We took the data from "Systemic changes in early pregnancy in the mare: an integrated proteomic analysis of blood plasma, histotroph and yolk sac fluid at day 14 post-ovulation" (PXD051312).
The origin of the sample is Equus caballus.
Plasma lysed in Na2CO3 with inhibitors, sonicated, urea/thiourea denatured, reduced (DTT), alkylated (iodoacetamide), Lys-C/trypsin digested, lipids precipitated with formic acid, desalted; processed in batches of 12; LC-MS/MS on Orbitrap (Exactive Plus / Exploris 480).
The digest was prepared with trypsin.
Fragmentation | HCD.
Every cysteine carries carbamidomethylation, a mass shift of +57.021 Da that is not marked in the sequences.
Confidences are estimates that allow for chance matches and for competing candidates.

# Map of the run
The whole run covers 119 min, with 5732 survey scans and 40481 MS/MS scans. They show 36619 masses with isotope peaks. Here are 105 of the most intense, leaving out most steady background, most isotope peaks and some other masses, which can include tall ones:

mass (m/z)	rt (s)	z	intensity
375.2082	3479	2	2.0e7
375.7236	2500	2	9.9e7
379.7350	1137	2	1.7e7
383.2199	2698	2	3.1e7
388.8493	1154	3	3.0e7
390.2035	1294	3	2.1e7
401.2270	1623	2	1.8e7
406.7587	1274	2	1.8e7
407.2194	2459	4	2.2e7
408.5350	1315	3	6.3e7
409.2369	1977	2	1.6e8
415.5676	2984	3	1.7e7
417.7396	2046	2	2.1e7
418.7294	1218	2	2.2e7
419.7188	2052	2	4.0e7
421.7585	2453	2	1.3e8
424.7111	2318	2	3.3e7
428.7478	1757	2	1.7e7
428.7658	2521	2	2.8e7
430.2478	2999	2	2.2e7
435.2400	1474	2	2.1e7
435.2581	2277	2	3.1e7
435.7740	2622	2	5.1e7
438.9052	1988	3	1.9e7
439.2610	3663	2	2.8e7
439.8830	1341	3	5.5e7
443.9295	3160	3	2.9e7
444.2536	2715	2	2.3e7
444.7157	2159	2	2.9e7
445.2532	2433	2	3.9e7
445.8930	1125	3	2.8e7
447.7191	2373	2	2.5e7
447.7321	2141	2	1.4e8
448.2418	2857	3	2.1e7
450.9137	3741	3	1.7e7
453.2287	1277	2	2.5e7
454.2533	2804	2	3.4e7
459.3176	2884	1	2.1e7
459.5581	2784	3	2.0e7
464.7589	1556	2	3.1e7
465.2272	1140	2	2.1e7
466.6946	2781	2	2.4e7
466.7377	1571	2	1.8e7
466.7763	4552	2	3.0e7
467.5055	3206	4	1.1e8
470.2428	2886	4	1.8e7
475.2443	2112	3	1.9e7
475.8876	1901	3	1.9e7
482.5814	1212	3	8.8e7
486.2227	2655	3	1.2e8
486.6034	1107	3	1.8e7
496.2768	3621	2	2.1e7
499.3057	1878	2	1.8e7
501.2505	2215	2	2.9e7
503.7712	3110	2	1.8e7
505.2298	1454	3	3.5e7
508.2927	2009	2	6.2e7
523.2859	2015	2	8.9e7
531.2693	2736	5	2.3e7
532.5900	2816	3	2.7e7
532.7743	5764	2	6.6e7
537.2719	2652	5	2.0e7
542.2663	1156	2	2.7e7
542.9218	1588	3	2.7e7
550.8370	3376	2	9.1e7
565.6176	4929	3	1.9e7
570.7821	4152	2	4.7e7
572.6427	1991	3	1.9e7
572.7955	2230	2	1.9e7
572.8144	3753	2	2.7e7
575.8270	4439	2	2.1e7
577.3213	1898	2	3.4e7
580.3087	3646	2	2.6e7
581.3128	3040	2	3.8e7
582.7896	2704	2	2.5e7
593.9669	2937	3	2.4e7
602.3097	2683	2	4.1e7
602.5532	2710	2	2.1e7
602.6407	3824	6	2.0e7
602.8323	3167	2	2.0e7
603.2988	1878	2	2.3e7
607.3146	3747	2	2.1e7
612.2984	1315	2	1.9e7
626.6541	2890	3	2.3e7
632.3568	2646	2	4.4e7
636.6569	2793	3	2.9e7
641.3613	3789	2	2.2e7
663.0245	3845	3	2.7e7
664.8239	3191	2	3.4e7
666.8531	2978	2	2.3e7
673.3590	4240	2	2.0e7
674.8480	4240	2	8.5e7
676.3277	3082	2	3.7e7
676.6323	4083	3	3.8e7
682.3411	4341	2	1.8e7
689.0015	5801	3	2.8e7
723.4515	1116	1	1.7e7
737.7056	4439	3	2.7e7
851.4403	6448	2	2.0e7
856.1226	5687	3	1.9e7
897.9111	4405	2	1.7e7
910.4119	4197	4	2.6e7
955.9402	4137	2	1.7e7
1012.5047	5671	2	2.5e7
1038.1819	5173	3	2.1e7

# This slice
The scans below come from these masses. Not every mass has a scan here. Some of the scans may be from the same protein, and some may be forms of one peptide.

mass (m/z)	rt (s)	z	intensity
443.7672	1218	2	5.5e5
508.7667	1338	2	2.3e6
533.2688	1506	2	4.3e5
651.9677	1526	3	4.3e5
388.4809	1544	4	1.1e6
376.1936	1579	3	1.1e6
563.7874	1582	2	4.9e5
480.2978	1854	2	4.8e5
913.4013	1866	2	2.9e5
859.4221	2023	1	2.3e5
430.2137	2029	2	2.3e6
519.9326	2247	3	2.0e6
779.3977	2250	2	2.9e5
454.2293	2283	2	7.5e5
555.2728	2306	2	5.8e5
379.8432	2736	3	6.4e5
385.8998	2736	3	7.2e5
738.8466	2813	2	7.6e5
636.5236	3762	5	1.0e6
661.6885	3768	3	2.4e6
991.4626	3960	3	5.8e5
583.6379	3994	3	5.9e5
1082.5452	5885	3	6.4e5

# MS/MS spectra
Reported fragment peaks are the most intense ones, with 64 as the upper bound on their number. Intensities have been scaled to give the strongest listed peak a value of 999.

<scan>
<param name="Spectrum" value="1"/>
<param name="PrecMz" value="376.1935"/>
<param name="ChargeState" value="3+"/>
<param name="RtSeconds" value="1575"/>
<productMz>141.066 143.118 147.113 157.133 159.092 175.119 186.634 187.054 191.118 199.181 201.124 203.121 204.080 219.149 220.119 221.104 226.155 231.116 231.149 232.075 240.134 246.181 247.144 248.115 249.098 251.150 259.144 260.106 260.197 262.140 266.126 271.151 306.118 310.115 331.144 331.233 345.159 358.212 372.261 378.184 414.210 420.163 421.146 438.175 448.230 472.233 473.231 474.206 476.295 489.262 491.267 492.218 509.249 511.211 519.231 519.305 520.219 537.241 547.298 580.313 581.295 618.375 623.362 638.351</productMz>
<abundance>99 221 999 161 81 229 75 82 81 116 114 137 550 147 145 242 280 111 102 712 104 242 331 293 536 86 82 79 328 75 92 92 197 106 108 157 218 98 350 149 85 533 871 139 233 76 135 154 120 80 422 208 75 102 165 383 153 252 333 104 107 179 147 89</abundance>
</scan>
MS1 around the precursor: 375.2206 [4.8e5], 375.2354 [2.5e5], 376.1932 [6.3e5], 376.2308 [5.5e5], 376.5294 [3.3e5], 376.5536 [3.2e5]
Assigned peaks:
- y1, 147.113
- b2-18, 248.115
- b2-17, 249.098
- y2, 260.197
- b2, 266.126
- b3-17, 306.118
- int HGD, 310.115
- int VCA, 331.144
- y3, 331.233
- int CAI, 345.159
- b4-18, 420.163
- b4-17, 421.146
- b4, 438.175
- int DVVC, 474.206
- y4, 491.267
- a5, 509.249
- b5-18, 519.231
- b5-17, 520.219
- b5, 537.241
Top hit: QHGDVVCAIK
Estimated probability: 0.99
Protein: Na(+)/H(+) exchange regulatory cofactor NHE-RF (NHERF1, F7C1X7)

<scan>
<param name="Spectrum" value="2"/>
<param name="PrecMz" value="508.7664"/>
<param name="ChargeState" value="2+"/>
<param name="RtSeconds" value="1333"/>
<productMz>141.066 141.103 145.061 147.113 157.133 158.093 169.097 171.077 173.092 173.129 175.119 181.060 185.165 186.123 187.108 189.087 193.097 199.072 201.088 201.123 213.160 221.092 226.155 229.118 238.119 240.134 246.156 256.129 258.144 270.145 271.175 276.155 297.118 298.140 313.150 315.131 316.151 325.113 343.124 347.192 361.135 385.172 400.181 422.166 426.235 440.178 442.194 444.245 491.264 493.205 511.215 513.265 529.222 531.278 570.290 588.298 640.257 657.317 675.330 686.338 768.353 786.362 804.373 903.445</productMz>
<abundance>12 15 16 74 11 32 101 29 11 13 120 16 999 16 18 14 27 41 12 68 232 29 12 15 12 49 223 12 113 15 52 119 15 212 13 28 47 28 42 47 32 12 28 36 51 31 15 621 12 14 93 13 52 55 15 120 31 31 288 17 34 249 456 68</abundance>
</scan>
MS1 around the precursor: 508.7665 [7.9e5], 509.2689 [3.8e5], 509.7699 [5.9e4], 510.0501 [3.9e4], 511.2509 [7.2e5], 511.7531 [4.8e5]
Assigned peaks:
- int PA-28, 141.103
- int SG, 145.061
- y1, 147.113
- int PA, 169.097
- int AE-28, 173.092
- a2, 185.165
- int AE, 201.088
- int VE-28, 201.123
- b2, 213.160
- int VE, 229.118
- int SPA-18, 238.119
- int SPA, 256.129
- y2-18, 258.144
- y2, 276.155
- int PAE, 298.140
- int GSPA, 313.150
- int VES, 316.151
- y3, 347.192
- int ESGS, 361.135
- int SPAE, 385.172
- y4-18, 426.235
- y4, 444.245
- y5-18, 513.265
- y5, 531.278
- y6-18, 570.290
- y6, 588.298
- y7-18, 657.317
- y7, 675.330
- y8-18, 786.362
- y8, 804.373
- y9, 903.445
Top hit: LVESGSPAEK
Estimated probability: 0.99
Protein: Na(+)/H(+) exchange regulatory cofactor NHE-RF (NHERF1, F7C1X7)

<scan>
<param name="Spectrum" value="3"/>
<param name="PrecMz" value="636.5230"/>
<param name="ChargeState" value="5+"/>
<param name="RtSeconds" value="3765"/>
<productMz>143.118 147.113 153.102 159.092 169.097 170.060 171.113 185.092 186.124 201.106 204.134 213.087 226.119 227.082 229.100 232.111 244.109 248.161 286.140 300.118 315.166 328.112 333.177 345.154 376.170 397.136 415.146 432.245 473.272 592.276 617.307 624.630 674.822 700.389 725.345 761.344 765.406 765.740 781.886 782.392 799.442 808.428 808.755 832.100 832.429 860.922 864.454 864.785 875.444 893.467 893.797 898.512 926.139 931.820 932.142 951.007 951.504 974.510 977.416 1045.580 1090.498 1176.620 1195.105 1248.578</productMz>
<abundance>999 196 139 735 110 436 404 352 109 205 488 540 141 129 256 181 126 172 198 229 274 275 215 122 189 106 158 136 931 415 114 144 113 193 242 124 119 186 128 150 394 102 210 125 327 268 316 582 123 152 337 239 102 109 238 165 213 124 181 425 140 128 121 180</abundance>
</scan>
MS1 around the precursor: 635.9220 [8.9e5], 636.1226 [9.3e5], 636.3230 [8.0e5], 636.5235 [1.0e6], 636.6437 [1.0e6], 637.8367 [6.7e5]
Assigned peaks:
- a2, 143.118
- y1, 147.113
- b2-18, 153.102
- b2, 171.113
- y2-18, 186.124
- y2, 204.134
- b3, 286.140
- int PDS, 300.118
- y3-18, 315.166
- int DPD, 328.112
- y3, 333.177
- int DPDS, 415.146
- y4, 432.245
- y5, 592.276
- b14-18(2+), 674.822
- y21(3+), 765.406
- y21(3+)+i, 765.740
- y22(3+), 808.428
- y22(3+)+i, 808.755
- y23(3+), 832.100
- y23(3+)+i, 832.429
- y24(3+), 864.454
- y24(3+)+i, 864.785
- y25(3+), 893.467
- y25(3+)+i, 893.797
- y17-18(2+), 974.510
Top hit: AVDPDSPAEASGLRVHDRIVEVNGVCVEGK picked at isotope +3
Estimated probability: 0.80
Next best: AVDPDSPAEASGLRVHDRIVEVN[Deamidated]GVCVEGK picked at isotope +2 (confidence 0.05)
Protein: Na(+)/H(+) exchange regulatory cofactor NHE-RF (NHERF1, F7C1X7)

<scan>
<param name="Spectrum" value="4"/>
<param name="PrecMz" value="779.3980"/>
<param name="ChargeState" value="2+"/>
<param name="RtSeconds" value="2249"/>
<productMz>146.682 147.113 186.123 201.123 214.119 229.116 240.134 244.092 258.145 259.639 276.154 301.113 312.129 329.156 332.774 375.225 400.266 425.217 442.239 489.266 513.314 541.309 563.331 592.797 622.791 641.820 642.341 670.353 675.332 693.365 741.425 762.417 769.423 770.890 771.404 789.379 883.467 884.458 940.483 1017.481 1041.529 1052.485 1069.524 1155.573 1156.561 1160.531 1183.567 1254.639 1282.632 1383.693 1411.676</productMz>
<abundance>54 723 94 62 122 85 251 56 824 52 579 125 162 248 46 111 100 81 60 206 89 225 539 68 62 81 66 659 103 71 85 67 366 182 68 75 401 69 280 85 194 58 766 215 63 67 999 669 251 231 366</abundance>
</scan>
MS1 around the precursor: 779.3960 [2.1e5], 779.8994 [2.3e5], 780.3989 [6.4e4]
Assigned peaks:
- y1, 147.113
- int VN-28, 186.123
- int VE-28, 201.123
- int VN, 214.119
- int VE, 229.116
- int EN, 244.092
- y2-18, 258.145
- y2, 276.154
- int NGE, 301.113
- b3-17, 312.129
- b3, 329.156
- y3, 375.225
- b4-17, 425.217
- b4, 442.239
- y4, 489.266
- a5, 513.314
- b5, 541.309
- b12(2+), 641.820
- b6, 670.353
- y6, 675.332
- y12(2+), 693.365
- a7, 741.425
- b7, 769.423
- prec-17(2+), 770.890
- y7, 789.379
- b8, 883.467
- b9, 940.483
- y9, 1017.481
- a10, 1041.529
- b10, 1069.524
- a11, 1155.573
- b11, 1183.567
- a12, 1254.639
- b12, 1282.632
- b13, 1411.676
Top hit: GDRLVEVNGENVEK
Estimated probability: 0.99
Protein: Na(+)/H(+) exchange regulatory cofactor NHE-RF (NHERF1, F7C1X7)

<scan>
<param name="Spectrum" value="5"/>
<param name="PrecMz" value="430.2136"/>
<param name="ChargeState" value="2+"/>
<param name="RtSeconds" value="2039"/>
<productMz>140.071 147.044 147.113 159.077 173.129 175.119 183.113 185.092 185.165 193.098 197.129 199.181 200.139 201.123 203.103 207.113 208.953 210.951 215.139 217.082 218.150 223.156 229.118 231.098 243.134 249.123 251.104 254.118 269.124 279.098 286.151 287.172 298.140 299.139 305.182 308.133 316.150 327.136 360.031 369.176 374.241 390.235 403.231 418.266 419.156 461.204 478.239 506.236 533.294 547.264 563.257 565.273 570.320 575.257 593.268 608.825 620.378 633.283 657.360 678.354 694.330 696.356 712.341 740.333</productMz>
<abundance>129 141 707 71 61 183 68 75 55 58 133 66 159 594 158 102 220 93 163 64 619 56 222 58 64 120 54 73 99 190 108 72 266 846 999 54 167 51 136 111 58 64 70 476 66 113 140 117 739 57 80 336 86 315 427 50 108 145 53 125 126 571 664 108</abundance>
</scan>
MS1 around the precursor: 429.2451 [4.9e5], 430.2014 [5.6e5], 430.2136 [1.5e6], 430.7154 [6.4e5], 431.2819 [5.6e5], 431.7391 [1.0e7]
Assigned peaks:
- y1, 147.113
- int SA, 159.077
- y2-18, 200.139
- y2-17, 201.123
- y2, 218.150
- int DI, 229.118
- int YD-28, 251.104
- int YD, 279.098
- y3-18, 287.172
- int DIS-18, 298.140
- a2, 299.139
- y3, 305.182
- int DIS, 316.150
- b2, 327.136
- y4, 418.266
- y5, 533.294
- y6, 696.356
Top hit: YYDISAK
Estimated probability: 0.99
Protein: GTP-binding nuclear protein Ran (RAN, A0A3Q2HC57)

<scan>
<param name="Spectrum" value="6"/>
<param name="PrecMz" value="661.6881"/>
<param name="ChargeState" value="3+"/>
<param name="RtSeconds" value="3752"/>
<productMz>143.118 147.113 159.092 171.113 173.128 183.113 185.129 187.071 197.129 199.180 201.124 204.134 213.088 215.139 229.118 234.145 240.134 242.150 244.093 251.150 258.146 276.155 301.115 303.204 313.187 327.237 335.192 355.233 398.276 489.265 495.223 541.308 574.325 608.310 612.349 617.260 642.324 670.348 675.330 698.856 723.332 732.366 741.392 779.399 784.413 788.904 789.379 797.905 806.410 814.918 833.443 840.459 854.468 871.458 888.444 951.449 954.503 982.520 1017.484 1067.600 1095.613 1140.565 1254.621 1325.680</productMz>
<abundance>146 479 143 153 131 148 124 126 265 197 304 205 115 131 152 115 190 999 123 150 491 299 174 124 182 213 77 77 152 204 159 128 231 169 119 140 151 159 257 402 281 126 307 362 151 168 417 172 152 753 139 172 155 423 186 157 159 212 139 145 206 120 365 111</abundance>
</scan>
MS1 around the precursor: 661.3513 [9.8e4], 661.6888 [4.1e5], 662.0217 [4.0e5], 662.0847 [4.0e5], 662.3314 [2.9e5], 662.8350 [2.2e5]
Compared with scan 4, the neutral mass is about 425.26 Da heavier. The peaks in common include scan 4's y1, y2, y4, y6, y7 and y9. Moved by the same mass: scan 4's b6 to 1095.613 (b11 here).
Assigned peaks:
- int GL-28, 143.118
- y1, 147.113
- int GL, 171.113
- int LA, 185.129
- int GE, 187.071
- int VE-28, 201.124
- int VE, 229.118
- b3, 242.150
- int EN, 244.093
- y2-18, 258.146
- y2, 276.155
- int NGE, 301.115
- a4, 327.237
- b4, 355.233
- y4, 489.265
- y6, 675.330
- y14(2+), 779.399
- y7, 789.379
- y15-17(2+), 806.410
- y15(2+), 814.918
- y16(2+), 871.458
- y8, 888.444
- y9, 1017.484
- b11, 1095.613
Top hit: AGLLAGDRLVEVNGENVEK
Estimated probability: 0.99
Protein: Na(+)/H(+) exchange regulatory cofactor NHE-RF (NHERF1, F7C1X7)

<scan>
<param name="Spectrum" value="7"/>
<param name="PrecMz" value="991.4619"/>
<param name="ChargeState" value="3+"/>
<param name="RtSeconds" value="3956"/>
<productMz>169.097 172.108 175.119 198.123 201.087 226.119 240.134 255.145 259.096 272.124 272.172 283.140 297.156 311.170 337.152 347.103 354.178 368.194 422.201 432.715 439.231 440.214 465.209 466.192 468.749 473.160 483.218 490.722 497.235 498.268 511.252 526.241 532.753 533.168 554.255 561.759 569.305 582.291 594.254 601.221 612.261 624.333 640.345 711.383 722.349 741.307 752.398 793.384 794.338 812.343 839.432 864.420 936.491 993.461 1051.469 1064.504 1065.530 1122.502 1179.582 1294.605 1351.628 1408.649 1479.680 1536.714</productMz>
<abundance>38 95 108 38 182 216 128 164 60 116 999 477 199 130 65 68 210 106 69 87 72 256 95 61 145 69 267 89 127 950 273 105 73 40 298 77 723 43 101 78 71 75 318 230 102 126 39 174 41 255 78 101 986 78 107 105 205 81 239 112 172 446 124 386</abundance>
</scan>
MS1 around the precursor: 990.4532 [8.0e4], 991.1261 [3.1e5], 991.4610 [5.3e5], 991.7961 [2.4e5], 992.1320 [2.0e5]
Assigned peaks:
- int AP, 169.097
- y1, 175.119
- int PQ-28, 198.123
- int AE, 201.087
- int PQ, 226.119
- int APA, 240.134
- y2-17, 255.145
- b2, 259.096
- int AEA, 272.124
- y2, 272.172
- int PGQ, 283.140
- int PQA, 297.156
- int APAA, 311.170
- int PGQA, 354.178
- int PQAA, 368.194
- int PQAAA, 439.231
- int PAAAE, 440.214
- y9(2+), 468.749
- int PGQAE, 483.218
- y4, 498.268
- int PAAAEA, 511.252
- int PGQAEA, 554.255
- y5, 569.305
- b6-18, 594.254
- b6, 612.261
- y6, 640.345
- y7, 711.383
- b7, 741.307
- b8-18, 794.338
- b8, 812.343
- y8, 839.432
- y9, 936.491
- b11, 1051.469
- y10, 1065.530
- b12, 1122.502
- y11, 1179.582
- y12, 1294.605
- y13, 1351.628
- y14, 1408.649
- y15, 1479.680
- y16, 1536.714
Top hit: EEPGQAEAPAAAEALGAGGDNEPQAAAPEPR picked at isotope +1
Estimated probability: 0.98
Protein: Na(+)/H(+) exchange regulatory cofactor NHE-RF (NHERF1, F7C1X7)

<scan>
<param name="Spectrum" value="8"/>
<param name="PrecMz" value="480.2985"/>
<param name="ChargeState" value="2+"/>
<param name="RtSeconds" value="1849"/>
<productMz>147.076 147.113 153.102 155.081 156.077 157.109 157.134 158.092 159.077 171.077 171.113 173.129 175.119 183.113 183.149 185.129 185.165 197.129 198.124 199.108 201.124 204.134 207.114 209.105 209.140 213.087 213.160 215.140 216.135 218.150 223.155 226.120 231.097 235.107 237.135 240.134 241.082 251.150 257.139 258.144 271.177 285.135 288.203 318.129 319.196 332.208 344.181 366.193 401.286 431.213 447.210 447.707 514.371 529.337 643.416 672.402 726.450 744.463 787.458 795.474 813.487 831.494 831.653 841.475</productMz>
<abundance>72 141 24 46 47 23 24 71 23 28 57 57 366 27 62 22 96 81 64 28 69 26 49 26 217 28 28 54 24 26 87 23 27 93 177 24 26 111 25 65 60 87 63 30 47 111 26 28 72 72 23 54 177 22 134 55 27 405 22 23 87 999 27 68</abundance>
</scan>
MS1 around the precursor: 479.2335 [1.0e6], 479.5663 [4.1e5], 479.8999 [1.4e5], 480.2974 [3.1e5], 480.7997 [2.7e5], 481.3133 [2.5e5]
Assigned peaks:
- y1-18, 157.109
- y1-17, 158.092
- y1, 175.119
- b2-18, 198.124
- b2-17, 199.108
- int TE-18, 213.087
- b2, 216.135
- int TE, 231.097
- y2-17, 271.177
- y2, 288.203
- int STE, 318.129
- int TEL, 344.181
- y3, 401.286
- int STEL, 431.213
- y4, 514.371
- y5, 643.416
- y6-18, 726.450
- y6, 744.463
- y7-18, 813.487
- y7, 831.494
Top hit: KSTELLIR
Estimated probability: 0.99
Protein: Core Histone H2A/H2B/H3 domain-containing protein (F6UU57)

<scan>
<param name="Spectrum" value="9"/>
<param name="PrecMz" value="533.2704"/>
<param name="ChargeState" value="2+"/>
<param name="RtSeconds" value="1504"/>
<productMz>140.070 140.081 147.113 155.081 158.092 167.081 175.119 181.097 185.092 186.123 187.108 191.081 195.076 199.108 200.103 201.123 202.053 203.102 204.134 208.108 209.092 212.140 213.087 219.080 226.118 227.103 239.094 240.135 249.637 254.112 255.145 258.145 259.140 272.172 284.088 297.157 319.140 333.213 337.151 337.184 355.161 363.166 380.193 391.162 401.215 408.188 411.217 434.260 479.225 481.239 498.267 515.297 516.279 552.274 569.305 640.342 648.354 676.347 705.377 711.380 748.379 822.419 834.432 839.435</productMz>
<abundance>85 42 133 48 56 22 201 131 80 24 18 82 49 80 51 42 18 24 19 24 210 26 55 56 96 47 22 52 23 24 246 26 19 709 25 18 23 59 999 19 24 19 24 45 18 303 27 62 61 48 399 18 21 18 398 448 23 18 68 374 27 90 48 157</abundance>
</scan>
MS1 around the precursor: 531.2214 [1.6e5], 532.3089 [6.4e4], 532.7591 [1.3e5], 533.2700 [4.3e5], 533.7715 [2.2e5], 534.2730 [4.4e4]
Assigned peaks:
- y1-17, 158.092
- y1, 175.119
- a2, 199.108
- int QA, 200.103
- b2-18, 209.092
- int PQ, 226.118
- b2, 227.103
- int AAP, 240.135
- y2-17, 255.145
- y2, 272.172
- int PQA, 297.157
- b3-18, 337.151
- b3, 355.161
- y3, 401.215
- b4-18, 408.188
- y8-18(2+), 411.217
- b5-18, 479.225
- y4-17, 481.239
- y4, 498.267
- y5-17, 552.274
- y5, 569.305
- y6, 640.342
- y7, 711.380
- y8, 839.435
Top hit: EPQAAAPEPR
Estimated probability: 0.99
Protein: Na(+)/H(+) exchange regulatory cofactor NHE-RF (NHERF1, F7C1X7)

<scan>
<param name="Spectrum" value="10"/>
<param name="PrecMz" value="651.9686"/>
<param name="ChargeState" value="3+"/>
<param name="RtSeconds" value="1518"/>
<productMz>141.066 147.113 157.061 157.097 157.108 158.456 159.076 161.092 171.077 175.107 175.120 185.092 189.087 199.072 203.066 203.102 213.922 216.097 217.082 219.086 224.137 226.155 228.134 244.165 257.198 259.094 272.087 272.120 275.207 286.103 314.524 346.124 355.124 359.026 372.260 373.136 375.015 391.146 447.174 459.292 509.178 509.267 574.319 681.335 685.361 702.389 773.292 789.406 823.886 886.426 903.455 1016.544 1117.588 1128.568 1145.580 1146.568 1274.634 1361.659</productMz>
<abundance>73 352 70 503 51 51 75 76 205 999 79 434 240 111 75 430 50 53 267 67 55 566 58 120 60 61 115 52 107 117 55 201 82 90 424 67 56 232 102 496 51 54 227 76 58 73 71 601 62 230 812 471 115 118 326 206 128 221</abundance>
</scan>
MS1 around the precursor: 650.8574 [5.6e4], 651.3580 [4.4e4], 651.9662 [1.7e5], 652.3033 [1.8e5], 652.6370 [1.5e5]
Assigned peaks:
- y1, 147.113
- int TS-28, 161.092
- int TS-18, 171.077
- a2, 175.107
- b2-18, 185.092
- int TS, 189.087
- int DT-18, 199.072
- int SD, 203.066
- b2, 203.102
- int SQ, 216.097
- int DT, 217.082
- int PK, 226.155
- int LN, 228.134
- y2-18, 257.198
- int EE, 259.094
- b3-18, 272.120
- y2, 275.207
- int SEE, 346.124
- y3, 372.260
- int TSSD, 391.146
- int TSEE, 447.174
- y4, 459.292
- y5, 574.319
- y12(2+), 681.335
- y6-17, 685.361
- y7, 789.406
- y15-18(2+), 823.886
- y8-17, 886.426
- y8, 903.455
- y9, 1016.544
- y10-17, 1128.568
- y10, 1145.580
- y11, 1274.634
- y12, 1361.659
Top hit: TTSSDTSEELNSQDSPKK
Estimated probability: 0.99
Protein: Na(+)/H(+) exchange regulatory cofactor NHE-RF (NHERF1, F7C1X7)

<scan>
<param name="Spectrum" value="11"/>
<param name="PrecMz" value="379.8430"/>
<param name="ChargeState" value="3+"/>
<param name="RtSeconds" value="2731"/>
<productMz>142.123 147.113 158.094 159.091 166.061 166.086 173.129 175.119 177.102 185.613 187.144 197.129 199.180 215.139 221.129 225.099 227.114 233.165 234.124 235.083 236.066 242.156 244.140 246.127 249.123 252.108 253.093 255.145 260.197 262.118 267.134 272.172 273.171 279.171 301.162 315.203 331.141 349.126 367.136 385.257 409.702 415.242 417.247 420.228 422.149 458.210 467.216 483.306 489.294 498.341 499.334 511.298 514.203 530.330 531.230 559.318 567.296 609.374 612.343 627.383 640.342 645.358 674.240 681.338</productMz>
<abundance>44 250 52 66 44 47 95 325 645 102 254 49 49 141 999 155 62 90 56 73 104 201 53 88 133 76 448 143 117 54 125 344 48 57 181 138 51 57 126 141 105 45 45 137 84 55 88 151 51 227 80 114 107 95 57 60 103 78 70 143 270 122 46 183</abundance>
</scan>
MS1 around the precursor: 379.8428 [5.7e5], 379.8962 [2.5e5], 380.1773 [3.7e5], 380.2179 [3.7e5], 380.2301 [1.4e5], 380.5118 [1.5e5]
Assigned peaks:
- y1, 147.113
- a2, 177.102
- y2, 260.197
- y6(2+), 409.702
- y3, 420.228
- y7-18(2+), 458.210
- y7(2+), 467.216
- y4, 567.296
- y5, 681.338
Top hit: GFDHNFCLK
Estimated probability: 0.99
Protein: Galactose mutarotase (GALM, A0A9L0SBB2)

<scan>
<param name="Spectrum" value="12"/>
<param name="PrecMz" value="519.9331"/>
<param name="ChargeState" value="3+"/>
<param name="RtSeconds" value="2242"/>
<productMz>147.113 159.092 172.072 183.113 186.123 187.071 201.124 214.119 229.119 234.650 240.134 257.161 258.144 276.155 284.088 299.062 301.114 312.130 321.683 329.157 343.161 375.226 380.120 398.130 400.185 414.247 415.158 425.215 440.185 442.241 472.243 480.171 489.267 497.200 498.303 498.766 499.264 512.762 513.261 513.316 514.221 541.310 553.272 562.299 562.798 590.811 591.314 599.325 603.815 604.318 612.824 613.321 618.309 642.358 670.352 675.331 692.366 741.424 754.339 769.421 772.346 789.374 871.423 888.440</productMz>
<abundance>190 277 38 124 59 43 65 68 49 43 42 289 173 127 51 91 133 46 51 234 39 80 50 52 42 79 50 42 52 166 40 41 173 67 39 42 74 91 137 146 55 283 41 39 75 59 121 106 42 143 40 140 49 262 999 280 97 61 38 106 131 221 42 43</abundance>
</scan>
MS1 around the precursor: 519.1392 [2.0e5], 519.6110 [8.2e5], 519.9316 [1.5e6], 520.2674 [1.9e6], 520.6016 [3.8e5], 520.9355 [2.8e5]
The same neutral mass as scan 4, at another charge and at about the same time. Shared peaks include that scan's b6, b7, y1, y2, y3, y4, y6 and y7.
Assigned peaks:
- y1, 147.113
- int NG, 172.072
- int VN-28, 186.123
- int GE, 187.071
- int VE-28, 201.124
- int VN, 214.119
- int VE, 229.119
- y2-18, 258.144
- y2, 276.155
- int NGE, 301.114
- b3-17, 312.130
- b3, 329.157
- int EVN, 343.161
- y3, 375.226
- int EVNG, 400.185
- a4, 414.247
- int NGEN, 415.158
- b4-17, 425.215
- b4, 442.241
- y4-17, 472.243
- y4, 489.267
- int RLVE, 498.303
- a5, 513.316
- b5, 541.310
- y5, 618.309
- a6, 642.358
- b6, 670.352
- y6, 675.331
- a7, 741.424
- b7, 769.421
- y7-17, 772.346
- y7, 789.374
- y8-17, 871.423
- y8, 888.440
Top hit: GDRLVEVNGENVEK
Estimated probability: 0.99
Protein: Na(+)/H(+) exchange regulatory cofactor NHE-RF (NHERF1, F7C1X7)

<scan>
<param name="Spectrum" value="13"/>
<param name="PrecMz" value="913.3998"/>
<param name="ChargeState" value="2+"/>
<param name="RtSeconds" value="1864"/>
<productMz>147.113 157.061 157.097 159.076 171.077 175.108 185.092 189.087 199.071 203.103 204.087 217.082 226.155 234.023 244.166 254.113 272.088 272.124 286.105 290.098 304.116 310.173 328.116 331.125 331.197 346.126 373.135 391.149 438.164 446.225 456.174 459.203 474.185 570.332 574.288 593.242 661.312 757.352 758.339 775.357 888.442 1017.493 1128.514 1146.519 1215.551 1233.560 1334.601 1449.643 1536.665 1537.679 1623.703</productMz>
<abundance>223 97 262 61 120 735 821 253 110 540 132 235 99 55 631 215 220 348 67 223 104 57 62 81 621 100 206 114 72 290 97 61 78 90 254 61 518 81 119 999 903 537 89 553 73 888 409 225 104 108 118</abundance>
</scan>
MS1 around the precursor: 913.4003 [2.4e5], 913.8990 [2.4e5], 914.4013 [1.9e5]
Relative to scan 10, the neutral mass is about 128.10 Da lighter. The peaks in common include scan 10's b2 and y1. Moved by the same mass: scan 10's y3 to 244.166 (y2 here), y4 to 331.197 (y3 here), y5 to 446.225 (y4 here), y7 to 661.312 (y6 here), y8 to 775.357 (y7 here).
Assigned peaks:
- y1, 147.113
- int TS-18, 171.077
- a2, 175.108
- b2-18, 185.092
- int TS, 189.087
- int DT-18, 199.071
- b2, 203.103
- int DT, 217.082
- y2-18, 226.155
- y2, 244.166
- int SSD-18, 272.088
- b3-18, 272.124
- int SDT-18, 286.105
- int SSD, 290.098
- int SDT, 304.116
- int SEE-18, 328.116
- int SQD, 331.125
- y3, 331.197
- int SEE, 346.126
- int TSSD, 391.149
- y4, 446.225
- b5-18, 474.185
- y5, 574.288
- b6, 593.242
- y6, 661.312
- y7-18, 757.352
- y7-17, 758.339
- y7, 775.357
- y8, 888.442
- y9, 1017.493
- y10-18, 1128.514
- y10, 1146.519
- y11-18, 1215.551
- y11, 1233.560
- y12, 1334.601
- y13, 1449.643
- y14, 1536.665
- y14+i, 1537.679
- y15, 1623.703
Top hit: TTSSDTSEELNSQDSPK
Estimated probability: 0.99
Protein: Na(+)/H(+) exchange regulatory cofactor NHE-RF (NHERF1, F7C1X7)

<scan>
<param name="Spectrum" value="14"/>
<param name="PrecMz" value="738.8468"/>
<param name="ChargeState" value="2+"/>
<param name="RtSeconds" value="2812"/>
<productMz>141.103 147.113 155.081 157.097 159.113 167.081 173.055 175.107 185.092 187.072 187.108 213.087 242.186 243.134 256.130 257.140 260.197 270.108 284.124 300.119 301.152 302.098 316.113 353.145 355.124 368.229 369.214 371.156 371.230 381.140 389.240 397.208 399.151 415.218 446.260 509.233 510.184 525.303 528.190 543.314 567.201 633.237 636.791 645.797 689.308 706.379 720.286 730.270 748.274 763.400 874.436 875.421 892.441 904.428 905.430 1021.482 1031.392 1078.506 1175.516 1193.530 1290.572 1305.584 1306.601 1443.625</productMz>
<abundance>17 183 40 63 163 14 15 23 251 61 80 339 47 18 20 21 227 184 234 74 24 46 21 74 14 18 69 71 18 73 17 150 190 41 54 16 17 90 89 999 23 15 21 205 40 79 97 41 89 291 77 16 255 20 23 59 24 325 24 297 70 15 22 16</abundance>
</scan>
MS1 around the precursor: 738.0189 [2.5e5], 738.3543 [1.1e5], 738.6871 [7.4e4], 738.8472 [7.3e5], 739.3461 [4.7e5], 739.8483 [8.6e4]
Assigned peaks:
- y1, 147.113
- int PG, 155.081
- int SP-28, 157.097
- a2, 159.113
- int SP-18, 167.081
- int DG, 173.055
- int SP, 185.092
- int GE, 187.072
- b2, 187.108
- int PD, 213.087
- y2-18, 242.186
- int EL, 243.134
- y2, 260.197
- int PDG, 270.108
- int PGE, 284.124
- int SPD, 300.119
- int DGE, 302.098
- int GEE, 316.113
- y3-18, 371.230
- y3, 389.240
- int PGEL, 397.208
- int PDGE, 399.151
- y4, 446.260
- y5-18, 525.303
- int PDGEE, 528.190
- y5, 543.314
- y12-18(2+), 636.791
- y12(2+), 645.797
- y13(2+), 689.308
- y6, 706.379
- y7, 763.400
- y8-18, 874.436
- y8-17, 875.421
- y8, 892.441
- y9, 1021.482
- y10, 1078.506
- y11-18, 1175.516
- y11, 1193.530
Top hit: VSPDGEEGYPGELK
Estimated probability: 0.99
Protein: Galactose mutarotase (GALM, A0A9L0SBB2)

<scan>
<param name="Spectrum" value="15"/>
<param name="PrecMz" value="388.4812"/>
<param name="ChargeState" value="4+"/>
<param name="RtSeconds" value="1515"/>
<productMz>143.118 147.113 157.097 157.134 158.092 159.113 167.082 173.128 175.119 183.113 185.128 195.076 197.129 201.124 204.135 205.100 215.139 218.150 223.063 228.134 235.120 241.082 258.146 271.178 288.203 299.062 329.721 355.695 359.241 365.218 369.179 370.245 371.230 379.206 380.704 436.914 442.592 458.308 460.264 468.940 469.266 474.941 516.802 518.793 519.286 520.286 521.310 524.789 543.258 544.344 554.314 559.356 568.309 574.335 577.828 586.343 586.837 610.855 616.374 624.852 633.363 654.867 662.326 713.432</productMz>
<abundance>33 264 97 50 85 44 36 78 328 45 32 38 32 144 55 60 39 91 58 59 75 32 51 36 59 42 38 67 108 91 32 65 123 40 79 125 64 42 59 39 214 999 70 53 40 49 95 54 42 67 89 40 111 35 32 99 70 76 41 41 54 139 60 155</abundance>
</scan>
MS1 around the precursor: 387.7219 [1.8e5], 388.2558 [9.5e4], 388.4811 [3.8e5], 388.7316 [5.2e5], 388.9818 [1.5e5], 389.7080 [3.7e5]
Assigned peaks:
- int AL-28, 157.134
- y1-17, 158.092
- int TV-28, 173.128
- y1, 175.119
- int TV-18, 183.113
- int AL, 185.128
- int TV, 201.124
- b5(3+), 228.134
- int PH, 235.120
- int GTV, 258.146
- y2-17, 271.178
- y2, 288.203
- y3, 359.241
- y11(3+), 442.592
- y4, 458.308
- y12(3+), 474.941
- y9(2+), 516.802
- y5, 559.356
- y10-17(2+), 586.343
- y6, 616.374
- y11-17(2+), 654.867
- y7, 713.432
Top hit: KPHRYRPGTVALR
Estimated probability: 0.99
Protein: Core Histone H2A/H2B/H3 domain-containing protein (F6UU57)

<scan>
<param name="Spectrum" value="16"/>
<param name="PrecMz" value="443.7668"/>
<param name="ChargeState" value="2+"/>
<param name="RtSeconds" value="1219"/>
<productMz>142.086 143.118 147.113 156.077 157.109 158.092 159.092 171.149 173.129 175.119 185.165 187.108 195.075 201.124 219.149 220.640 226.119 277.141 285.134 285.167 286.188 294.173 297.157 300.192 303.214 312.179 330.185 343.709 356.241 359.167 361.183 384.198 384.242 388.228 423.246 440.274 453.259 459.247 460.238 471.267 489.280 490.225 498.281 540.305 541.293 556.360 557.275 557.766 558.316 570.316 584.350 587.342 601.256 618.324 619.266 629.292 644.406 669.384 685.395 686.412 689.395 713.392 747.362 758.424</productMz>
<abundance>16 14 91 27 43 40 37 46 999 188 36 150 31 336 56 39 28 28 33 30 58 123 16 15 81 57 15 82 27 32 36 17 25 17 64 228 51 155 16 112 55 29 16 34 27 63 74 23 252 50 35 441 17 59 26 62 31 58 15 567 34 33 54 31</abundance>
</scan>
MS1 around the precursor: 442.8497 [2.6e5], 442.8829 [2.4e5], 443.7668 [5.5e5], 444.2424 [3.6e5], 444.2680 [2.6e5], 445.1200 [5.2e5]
Assigned peaks:
- y1, 147.113
- a2, 173.129
- b2, 201.124
- int FH, 285.134
- y2-17, 286.188
- y4(2+), 294.173
- b3, 300.192
- y2, 303.214
- y5(2+), 343.709
- y3-17, 423.246
- y3, 440.274
- int VFHR, 540.305
- y4-17, 570.316
- y4, 587.342
- y5-17, 669.384
- y5, 686.412
Top hit: SIVFHRK
Estimated probability: 0.99
Protein: GTP-binding nuclear protein Ran (RAN, A0A3Q2HC57)
Probable second peptide in the scan: RQVSIEEGERK (3+), giving b2 285.167, b4 471.267, y4 489.280, b5 584.350, y5 618.324, b6 713.392, y6 747.362

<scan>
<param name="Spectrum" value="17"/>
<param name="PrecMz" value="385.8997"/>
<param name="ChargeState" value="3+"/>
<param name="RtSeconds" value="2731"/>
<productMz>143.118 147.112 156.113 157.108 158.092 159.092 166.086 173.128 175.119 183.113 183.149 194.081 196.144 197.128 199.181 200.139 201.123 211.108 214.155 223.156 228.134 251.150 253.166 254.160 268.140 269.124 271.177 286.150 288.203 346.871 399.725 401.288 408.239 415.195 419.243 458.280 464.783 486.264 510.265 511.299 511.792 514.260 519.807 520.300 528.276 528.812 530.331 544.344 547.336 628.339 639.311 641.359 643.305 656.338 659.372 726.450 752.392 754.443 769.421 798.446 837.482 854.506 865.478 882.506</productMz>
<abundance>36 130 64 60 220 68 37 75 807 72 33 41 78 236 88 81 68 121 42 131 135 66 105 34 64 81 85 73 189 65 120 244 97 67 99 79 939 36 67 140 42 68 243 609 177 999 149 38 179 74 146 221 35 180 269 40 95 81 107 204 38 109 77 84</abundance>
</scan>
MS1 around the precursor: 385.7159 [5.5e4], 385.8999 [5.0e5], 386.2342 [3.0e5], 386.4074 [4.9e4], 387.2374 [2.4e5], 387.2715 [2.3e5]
Assigned peaks:
- y1-18, 157.108
- y1-17, 158.092
- y1, 175.119
- a2, 200.139
- b2-17, 211.108
- b2, 228.134
- int RE-18, 268.140
- y2-17, 271.177
- int RE, 286.150
- y2, 288.203
- y6-17(2+), 399.725
- y3, 401.288
- y6(2+), 408.239
- int REE, 415.195
- y7(2+), 464.783
- y8-18(2+), 519.807
- y8-17(2+), 520.300
- int IREE, 528.276
- y8(2+), 528.812
- y4, 530.331
- y5-18, 641.359
- y5, 659.372
- y6-17, 798.446
Top hit: VQIREELLR
Estimated probability: 0.99
Protein: Na(+)/H(+) exchange regulatory cofactor NHE-RF (NHERF1, F7C1X7)

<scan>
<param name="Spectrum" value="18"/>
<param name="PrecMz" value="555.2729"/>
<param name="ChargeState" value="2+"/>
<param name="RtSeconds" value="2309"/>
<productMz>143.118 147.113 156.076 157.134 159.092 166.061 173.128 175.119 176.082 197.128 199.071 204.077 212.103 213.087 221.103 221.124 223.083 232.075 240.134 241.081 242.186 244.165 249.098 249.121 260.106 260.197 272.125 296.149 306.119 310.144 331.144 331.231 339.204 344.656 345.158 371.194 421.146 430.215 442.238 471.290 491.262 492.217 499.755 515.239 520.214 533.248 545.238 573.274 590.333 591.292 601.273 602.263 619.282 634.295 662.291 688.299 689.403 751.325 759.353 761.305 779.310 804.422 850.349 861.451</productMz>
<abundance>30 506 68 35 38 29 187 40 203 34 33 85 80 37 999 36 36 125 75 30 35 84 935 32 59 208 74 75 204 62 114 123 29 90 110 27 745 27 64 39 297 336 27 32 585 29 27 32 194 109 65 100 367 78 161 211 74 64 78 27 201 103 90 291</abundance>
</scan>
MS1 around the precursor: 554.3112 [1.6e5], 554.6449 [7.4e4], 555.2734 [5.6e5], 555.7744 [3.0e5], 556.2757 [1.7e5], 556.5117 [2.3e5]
Against scan 1, this peptide measures about 17.03 Da lighter. The peaks in common include that scan's y1, y2, y3 and y4. Moved by the same mass: that scan's b2 to 249.098, b4 to 421.146, b5 to 520.214.
Assigned peaks:
- y1, 147.113
- a2, 221.103
- int CA, 232.075
- y2-18, 242.186
- b2, 249.098
- int VC, 260.106
- y2, 260.197
- int GDV, 272.125
- b3, 306.119
- b6(2+), 310.144
- int VCA, 331.144
- y3, 331.231
- int CAI, 345.158
- int GDVV, 371.194
- b4, 421.146
- y4, 491.262
- a5, 492.217
- y9(2+), 499.755
- b5, 520.214
- y5, 590.333
- b6-18, 601.273
- b6-17, 602.263
- b6, 619.282
- y6, 689.403
- b7-18, 761.305
- b7, 779.310
- y7, 804.422
- b8, 850.349
- y8, 861.451
Top hit: [Gln->pyro-Glu]-QHGDVVCAIK
Estimated probability: 0.99
Protein: Na(+)/H(+) exchange regulatory cofactor NHE-RF (NHERF1, F7C1X7)

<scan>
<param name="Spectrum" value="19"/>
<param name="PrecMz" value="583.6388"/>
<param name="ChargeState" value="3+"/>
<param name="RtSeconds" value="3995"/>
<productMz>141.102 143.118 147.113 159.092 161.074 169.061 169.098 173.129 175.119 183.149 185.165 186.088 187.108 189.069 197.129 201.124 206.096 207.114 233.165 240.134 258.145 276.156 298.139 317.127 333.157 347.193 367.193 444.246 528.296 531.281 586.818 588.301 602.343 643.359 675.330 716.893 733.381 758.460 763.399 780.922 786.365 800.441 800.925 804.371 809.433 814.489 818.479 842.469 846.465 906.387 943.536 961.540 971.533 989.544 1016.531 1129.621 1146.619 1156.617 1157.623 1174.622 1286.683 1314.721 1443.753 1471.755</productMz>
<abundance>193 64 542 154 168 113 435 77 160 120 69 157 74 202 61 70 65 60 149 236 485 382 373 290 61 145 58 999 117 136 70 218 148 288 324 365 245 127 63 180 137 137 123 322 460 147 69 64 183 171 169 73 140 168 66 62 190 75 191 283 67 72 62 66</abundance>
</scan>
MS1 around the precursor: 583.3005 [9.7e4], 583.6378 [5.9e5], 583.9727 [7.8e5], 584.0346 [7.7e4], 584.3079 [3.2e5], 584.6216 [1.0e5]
Against scan 2, the neutral mass is about 732.38 Da heavier. Recurring here: scan 2's y1, y2, y3, y4, y5, y6, y7 and y8.
Assigned peaks:
- int PA-28, 141.102
- y1, 147.113
- a2, 161.074
- int PA, 169.098
- int GQ, 186.088
- b2, 189.069
- y2-18, 258.145
- y2, 276.156
- int PAE, 298.139
- b3, 317.127
- int GQF, 333.157
- y3, 347.193
- b6(2+), 367.193
- y4, 444.246
- y5, 531.281
- y11(2+), 586.818
- y6, 588.301
- y12(2+), 643.359
- y7, 675.330
- y13(2+), 716.893
- b6, 733.381
- y14(2+), 780.922
- y8-18, 786.365
- y15-17(2+), 800.925
- y8, 804.371
- y15(2+), 809.433
- b7, 846.465
- y10, 1016.531
Top hit: MGQFIRLVESGSPAEK
Estimated probability: 0.99
Protein: Na(+)/H(+) exchange regulatory cofactor NHE-RF (NHERF1, F7C1X7)

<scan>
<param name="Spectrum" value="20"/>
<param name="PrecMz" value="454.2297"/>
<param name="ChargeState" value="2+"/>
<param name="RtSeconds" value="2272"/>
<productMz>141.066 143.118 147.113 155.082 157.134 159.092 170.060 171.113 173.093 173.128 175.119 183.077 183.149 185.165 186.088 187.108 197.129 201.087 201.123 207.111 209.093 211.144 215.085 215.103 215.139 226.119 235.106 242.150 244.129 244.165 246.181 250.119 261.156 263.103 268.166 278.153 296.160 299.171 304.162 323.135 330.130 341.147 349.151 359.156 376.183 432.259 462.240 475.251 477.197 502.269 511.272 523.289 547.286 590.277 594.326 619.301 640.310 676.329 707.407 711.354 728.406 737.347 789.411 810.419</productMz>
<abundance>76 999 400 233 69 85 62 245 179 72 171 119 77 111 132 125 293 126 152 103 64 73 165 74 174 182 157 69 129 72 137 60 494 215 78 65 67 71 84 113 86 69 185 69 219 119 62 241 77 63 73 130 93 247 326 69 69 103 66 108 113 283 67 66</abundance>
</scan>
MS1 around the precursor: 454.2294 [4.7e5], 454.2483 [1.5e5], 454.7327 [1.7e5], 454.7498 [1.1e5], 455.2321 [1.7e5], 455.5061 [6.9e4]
Assigned peaks:
- a2, 143.118
- y1, 147.113
- b2, 171.113
- y2-17, 244.129
- y2, 261.156
- int DVD, 330.130
- y3-17, 359.156
- y3, 376.183
- y4, 475.251
- int FDVD, 477.197
- y5, 590.277
- y6, 737.347
Top hit: AVFDVDNK
Estimated probability: 0.99
Protein: 3-oxoacid CoA-transferase (OXCT1, A0A3Q2H1B7)

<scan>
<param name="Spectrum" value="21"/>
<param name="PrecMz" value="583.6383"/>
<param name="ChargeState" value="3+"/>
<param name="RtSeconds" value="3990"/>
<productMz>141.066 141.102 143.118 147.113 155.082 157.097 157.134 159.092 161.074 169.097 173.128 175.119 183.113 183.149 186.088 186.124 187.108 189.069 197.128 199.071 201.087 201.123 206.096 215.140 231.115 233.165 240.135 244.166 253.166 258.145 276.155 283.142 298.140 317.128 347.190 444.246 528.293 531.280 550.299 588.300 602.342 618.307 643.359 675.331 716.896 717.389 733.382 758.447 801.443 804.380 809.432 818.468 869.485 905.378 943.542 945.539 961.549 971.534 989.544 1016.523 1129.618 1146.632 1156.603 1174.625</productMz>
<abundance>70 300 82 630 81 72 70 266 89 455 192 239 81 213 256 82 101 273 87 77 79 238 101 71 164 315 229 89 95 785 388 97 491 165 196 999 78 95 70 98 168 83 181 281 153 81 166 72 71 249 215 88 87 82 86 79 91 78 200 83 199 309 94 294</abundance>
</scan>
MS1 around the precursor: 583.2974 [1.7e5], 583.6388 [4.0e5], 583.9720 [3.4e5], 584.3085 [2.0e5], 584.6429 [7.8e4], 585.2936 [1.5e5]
Same precursor as scan 19 and at about the same time. Shared peaks include that scan's y5, y6, y7, y8, y10, y12(2+), y13(2+) and y15(2+).
Assigned peaks:
- int PA-28, 141.102
- y1, 147.113
- a2, 161.074
- int PA, 169.097
- int GQ, 186.088
- b2, 189.069
- int AE, 201.087
- y2-18, 258.145
- y2, 276.155
- int PAE, 298.140
- b3, 317.128
- y3, 347.190
- y4, 444.246
- y5, 531.280
- y6, 588.300
- y12(2+), 643.359
- y7, 675.331
- y13(2+), 716.896
- b6, 733.382
- y8, 804.380
- y15(2+), 809.432
- b8, 945.539
- y10, 1016.523
Top hit: MGQFIRLVESGSPAEK
Estimated probability: 0.99
Protein: Na(+)/H(+) exchange regulatory cofactor NHE-RF (NHERF1, F7C1X7)

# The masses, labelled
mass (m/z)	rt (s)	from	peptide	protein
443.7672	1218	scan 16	SIVFHRK	RAN
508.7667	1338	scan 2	LVESGSPAEK	NHERF1
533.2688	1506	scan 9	EPQAAAPEPR	NHERF1
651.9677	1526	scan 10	TTSSDTSEELNSQDSPKK	NHERF1
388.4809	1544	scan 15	KPHRYRPGTVALR	Core Histone H2A/H2B/H3 domain-containing protein (F6UU57)
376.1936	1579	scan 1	QHGDVVCAIK	NHERF1
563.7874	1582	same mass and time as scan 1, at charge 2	QHGDVVCAIK	NHERF1
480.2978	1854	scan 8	KSTELLIR	Core Histone H2A/H2B/H3 domain-containing protein (F6UU57)
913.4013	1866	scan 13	TTSSDTSEELNSQDSPK	NHERF1
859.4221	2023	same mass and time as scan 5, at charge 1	YYDISAK	RAN
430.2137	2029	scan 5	YYDISAK	RAN
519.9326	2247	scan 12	GDRLVEVNGENVEK	NHERF1
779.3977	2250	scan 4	GDRLVEVNGENVEK	NHERF1
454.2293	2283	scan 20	AVFDVDNK	OXCT1
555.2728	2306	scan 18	[Gln->pyro-Glu]-QHGDVVCAIK	NHERF1
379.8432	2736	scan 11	GFDHNFCLK	GALM
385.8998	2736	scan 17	VQIREELLR	NHERF1
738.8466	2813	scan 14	VSPDGEEGYPGELK	GALM
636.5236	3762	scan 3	AVDPDSPAEASGLRVHDRIVEVNGVCVEGK picked at isotope +3 (uncertain)	NHERF1
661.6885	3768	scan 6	AGLLAGDRLVEVNGENVEK	NHERF1
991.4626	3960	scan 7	EEPGQAEAPAAAEALGAGGDNEPQAAAPEPR picked at isotope +1	NHERF1
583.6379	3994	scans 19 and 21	MGQFIRLVESGSPAEK	NHERF1
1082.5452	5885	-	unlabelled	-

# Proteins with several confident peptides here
- Scans 1, 2, 3, 4, 6, 7, 9, 10, 12, 13, 17, 18, 19 and 21: 11 peptides of Na(+)/H(+) exchange regulatory cofactor NHE-RF (NHERF1, F7C1X7). These scans cover residues 35-69, 104-112, 115-145, 209-248 and 316-333 of its 386 residues.
- Scans 5 and 16: 2 peptides of GTP-binding nuclear protein Ran (RAN, A0A3Q2HC57). These scans cover residues 242-248 and 253-259 of its 323 residues.
- Scans 8 and 15: 2 peptides of Core Histone H2A/H2B/H3 domain-containing protein (F6UU57). These scans cover residues 62-74 and 81-88 of its 160 residues.
- Scans 11 and 14: 2 peptides of Galactose mutarotase (GALM, A0A9L0SBB2). These scans cover residues 218-231 and 327-335 of its 428 residues.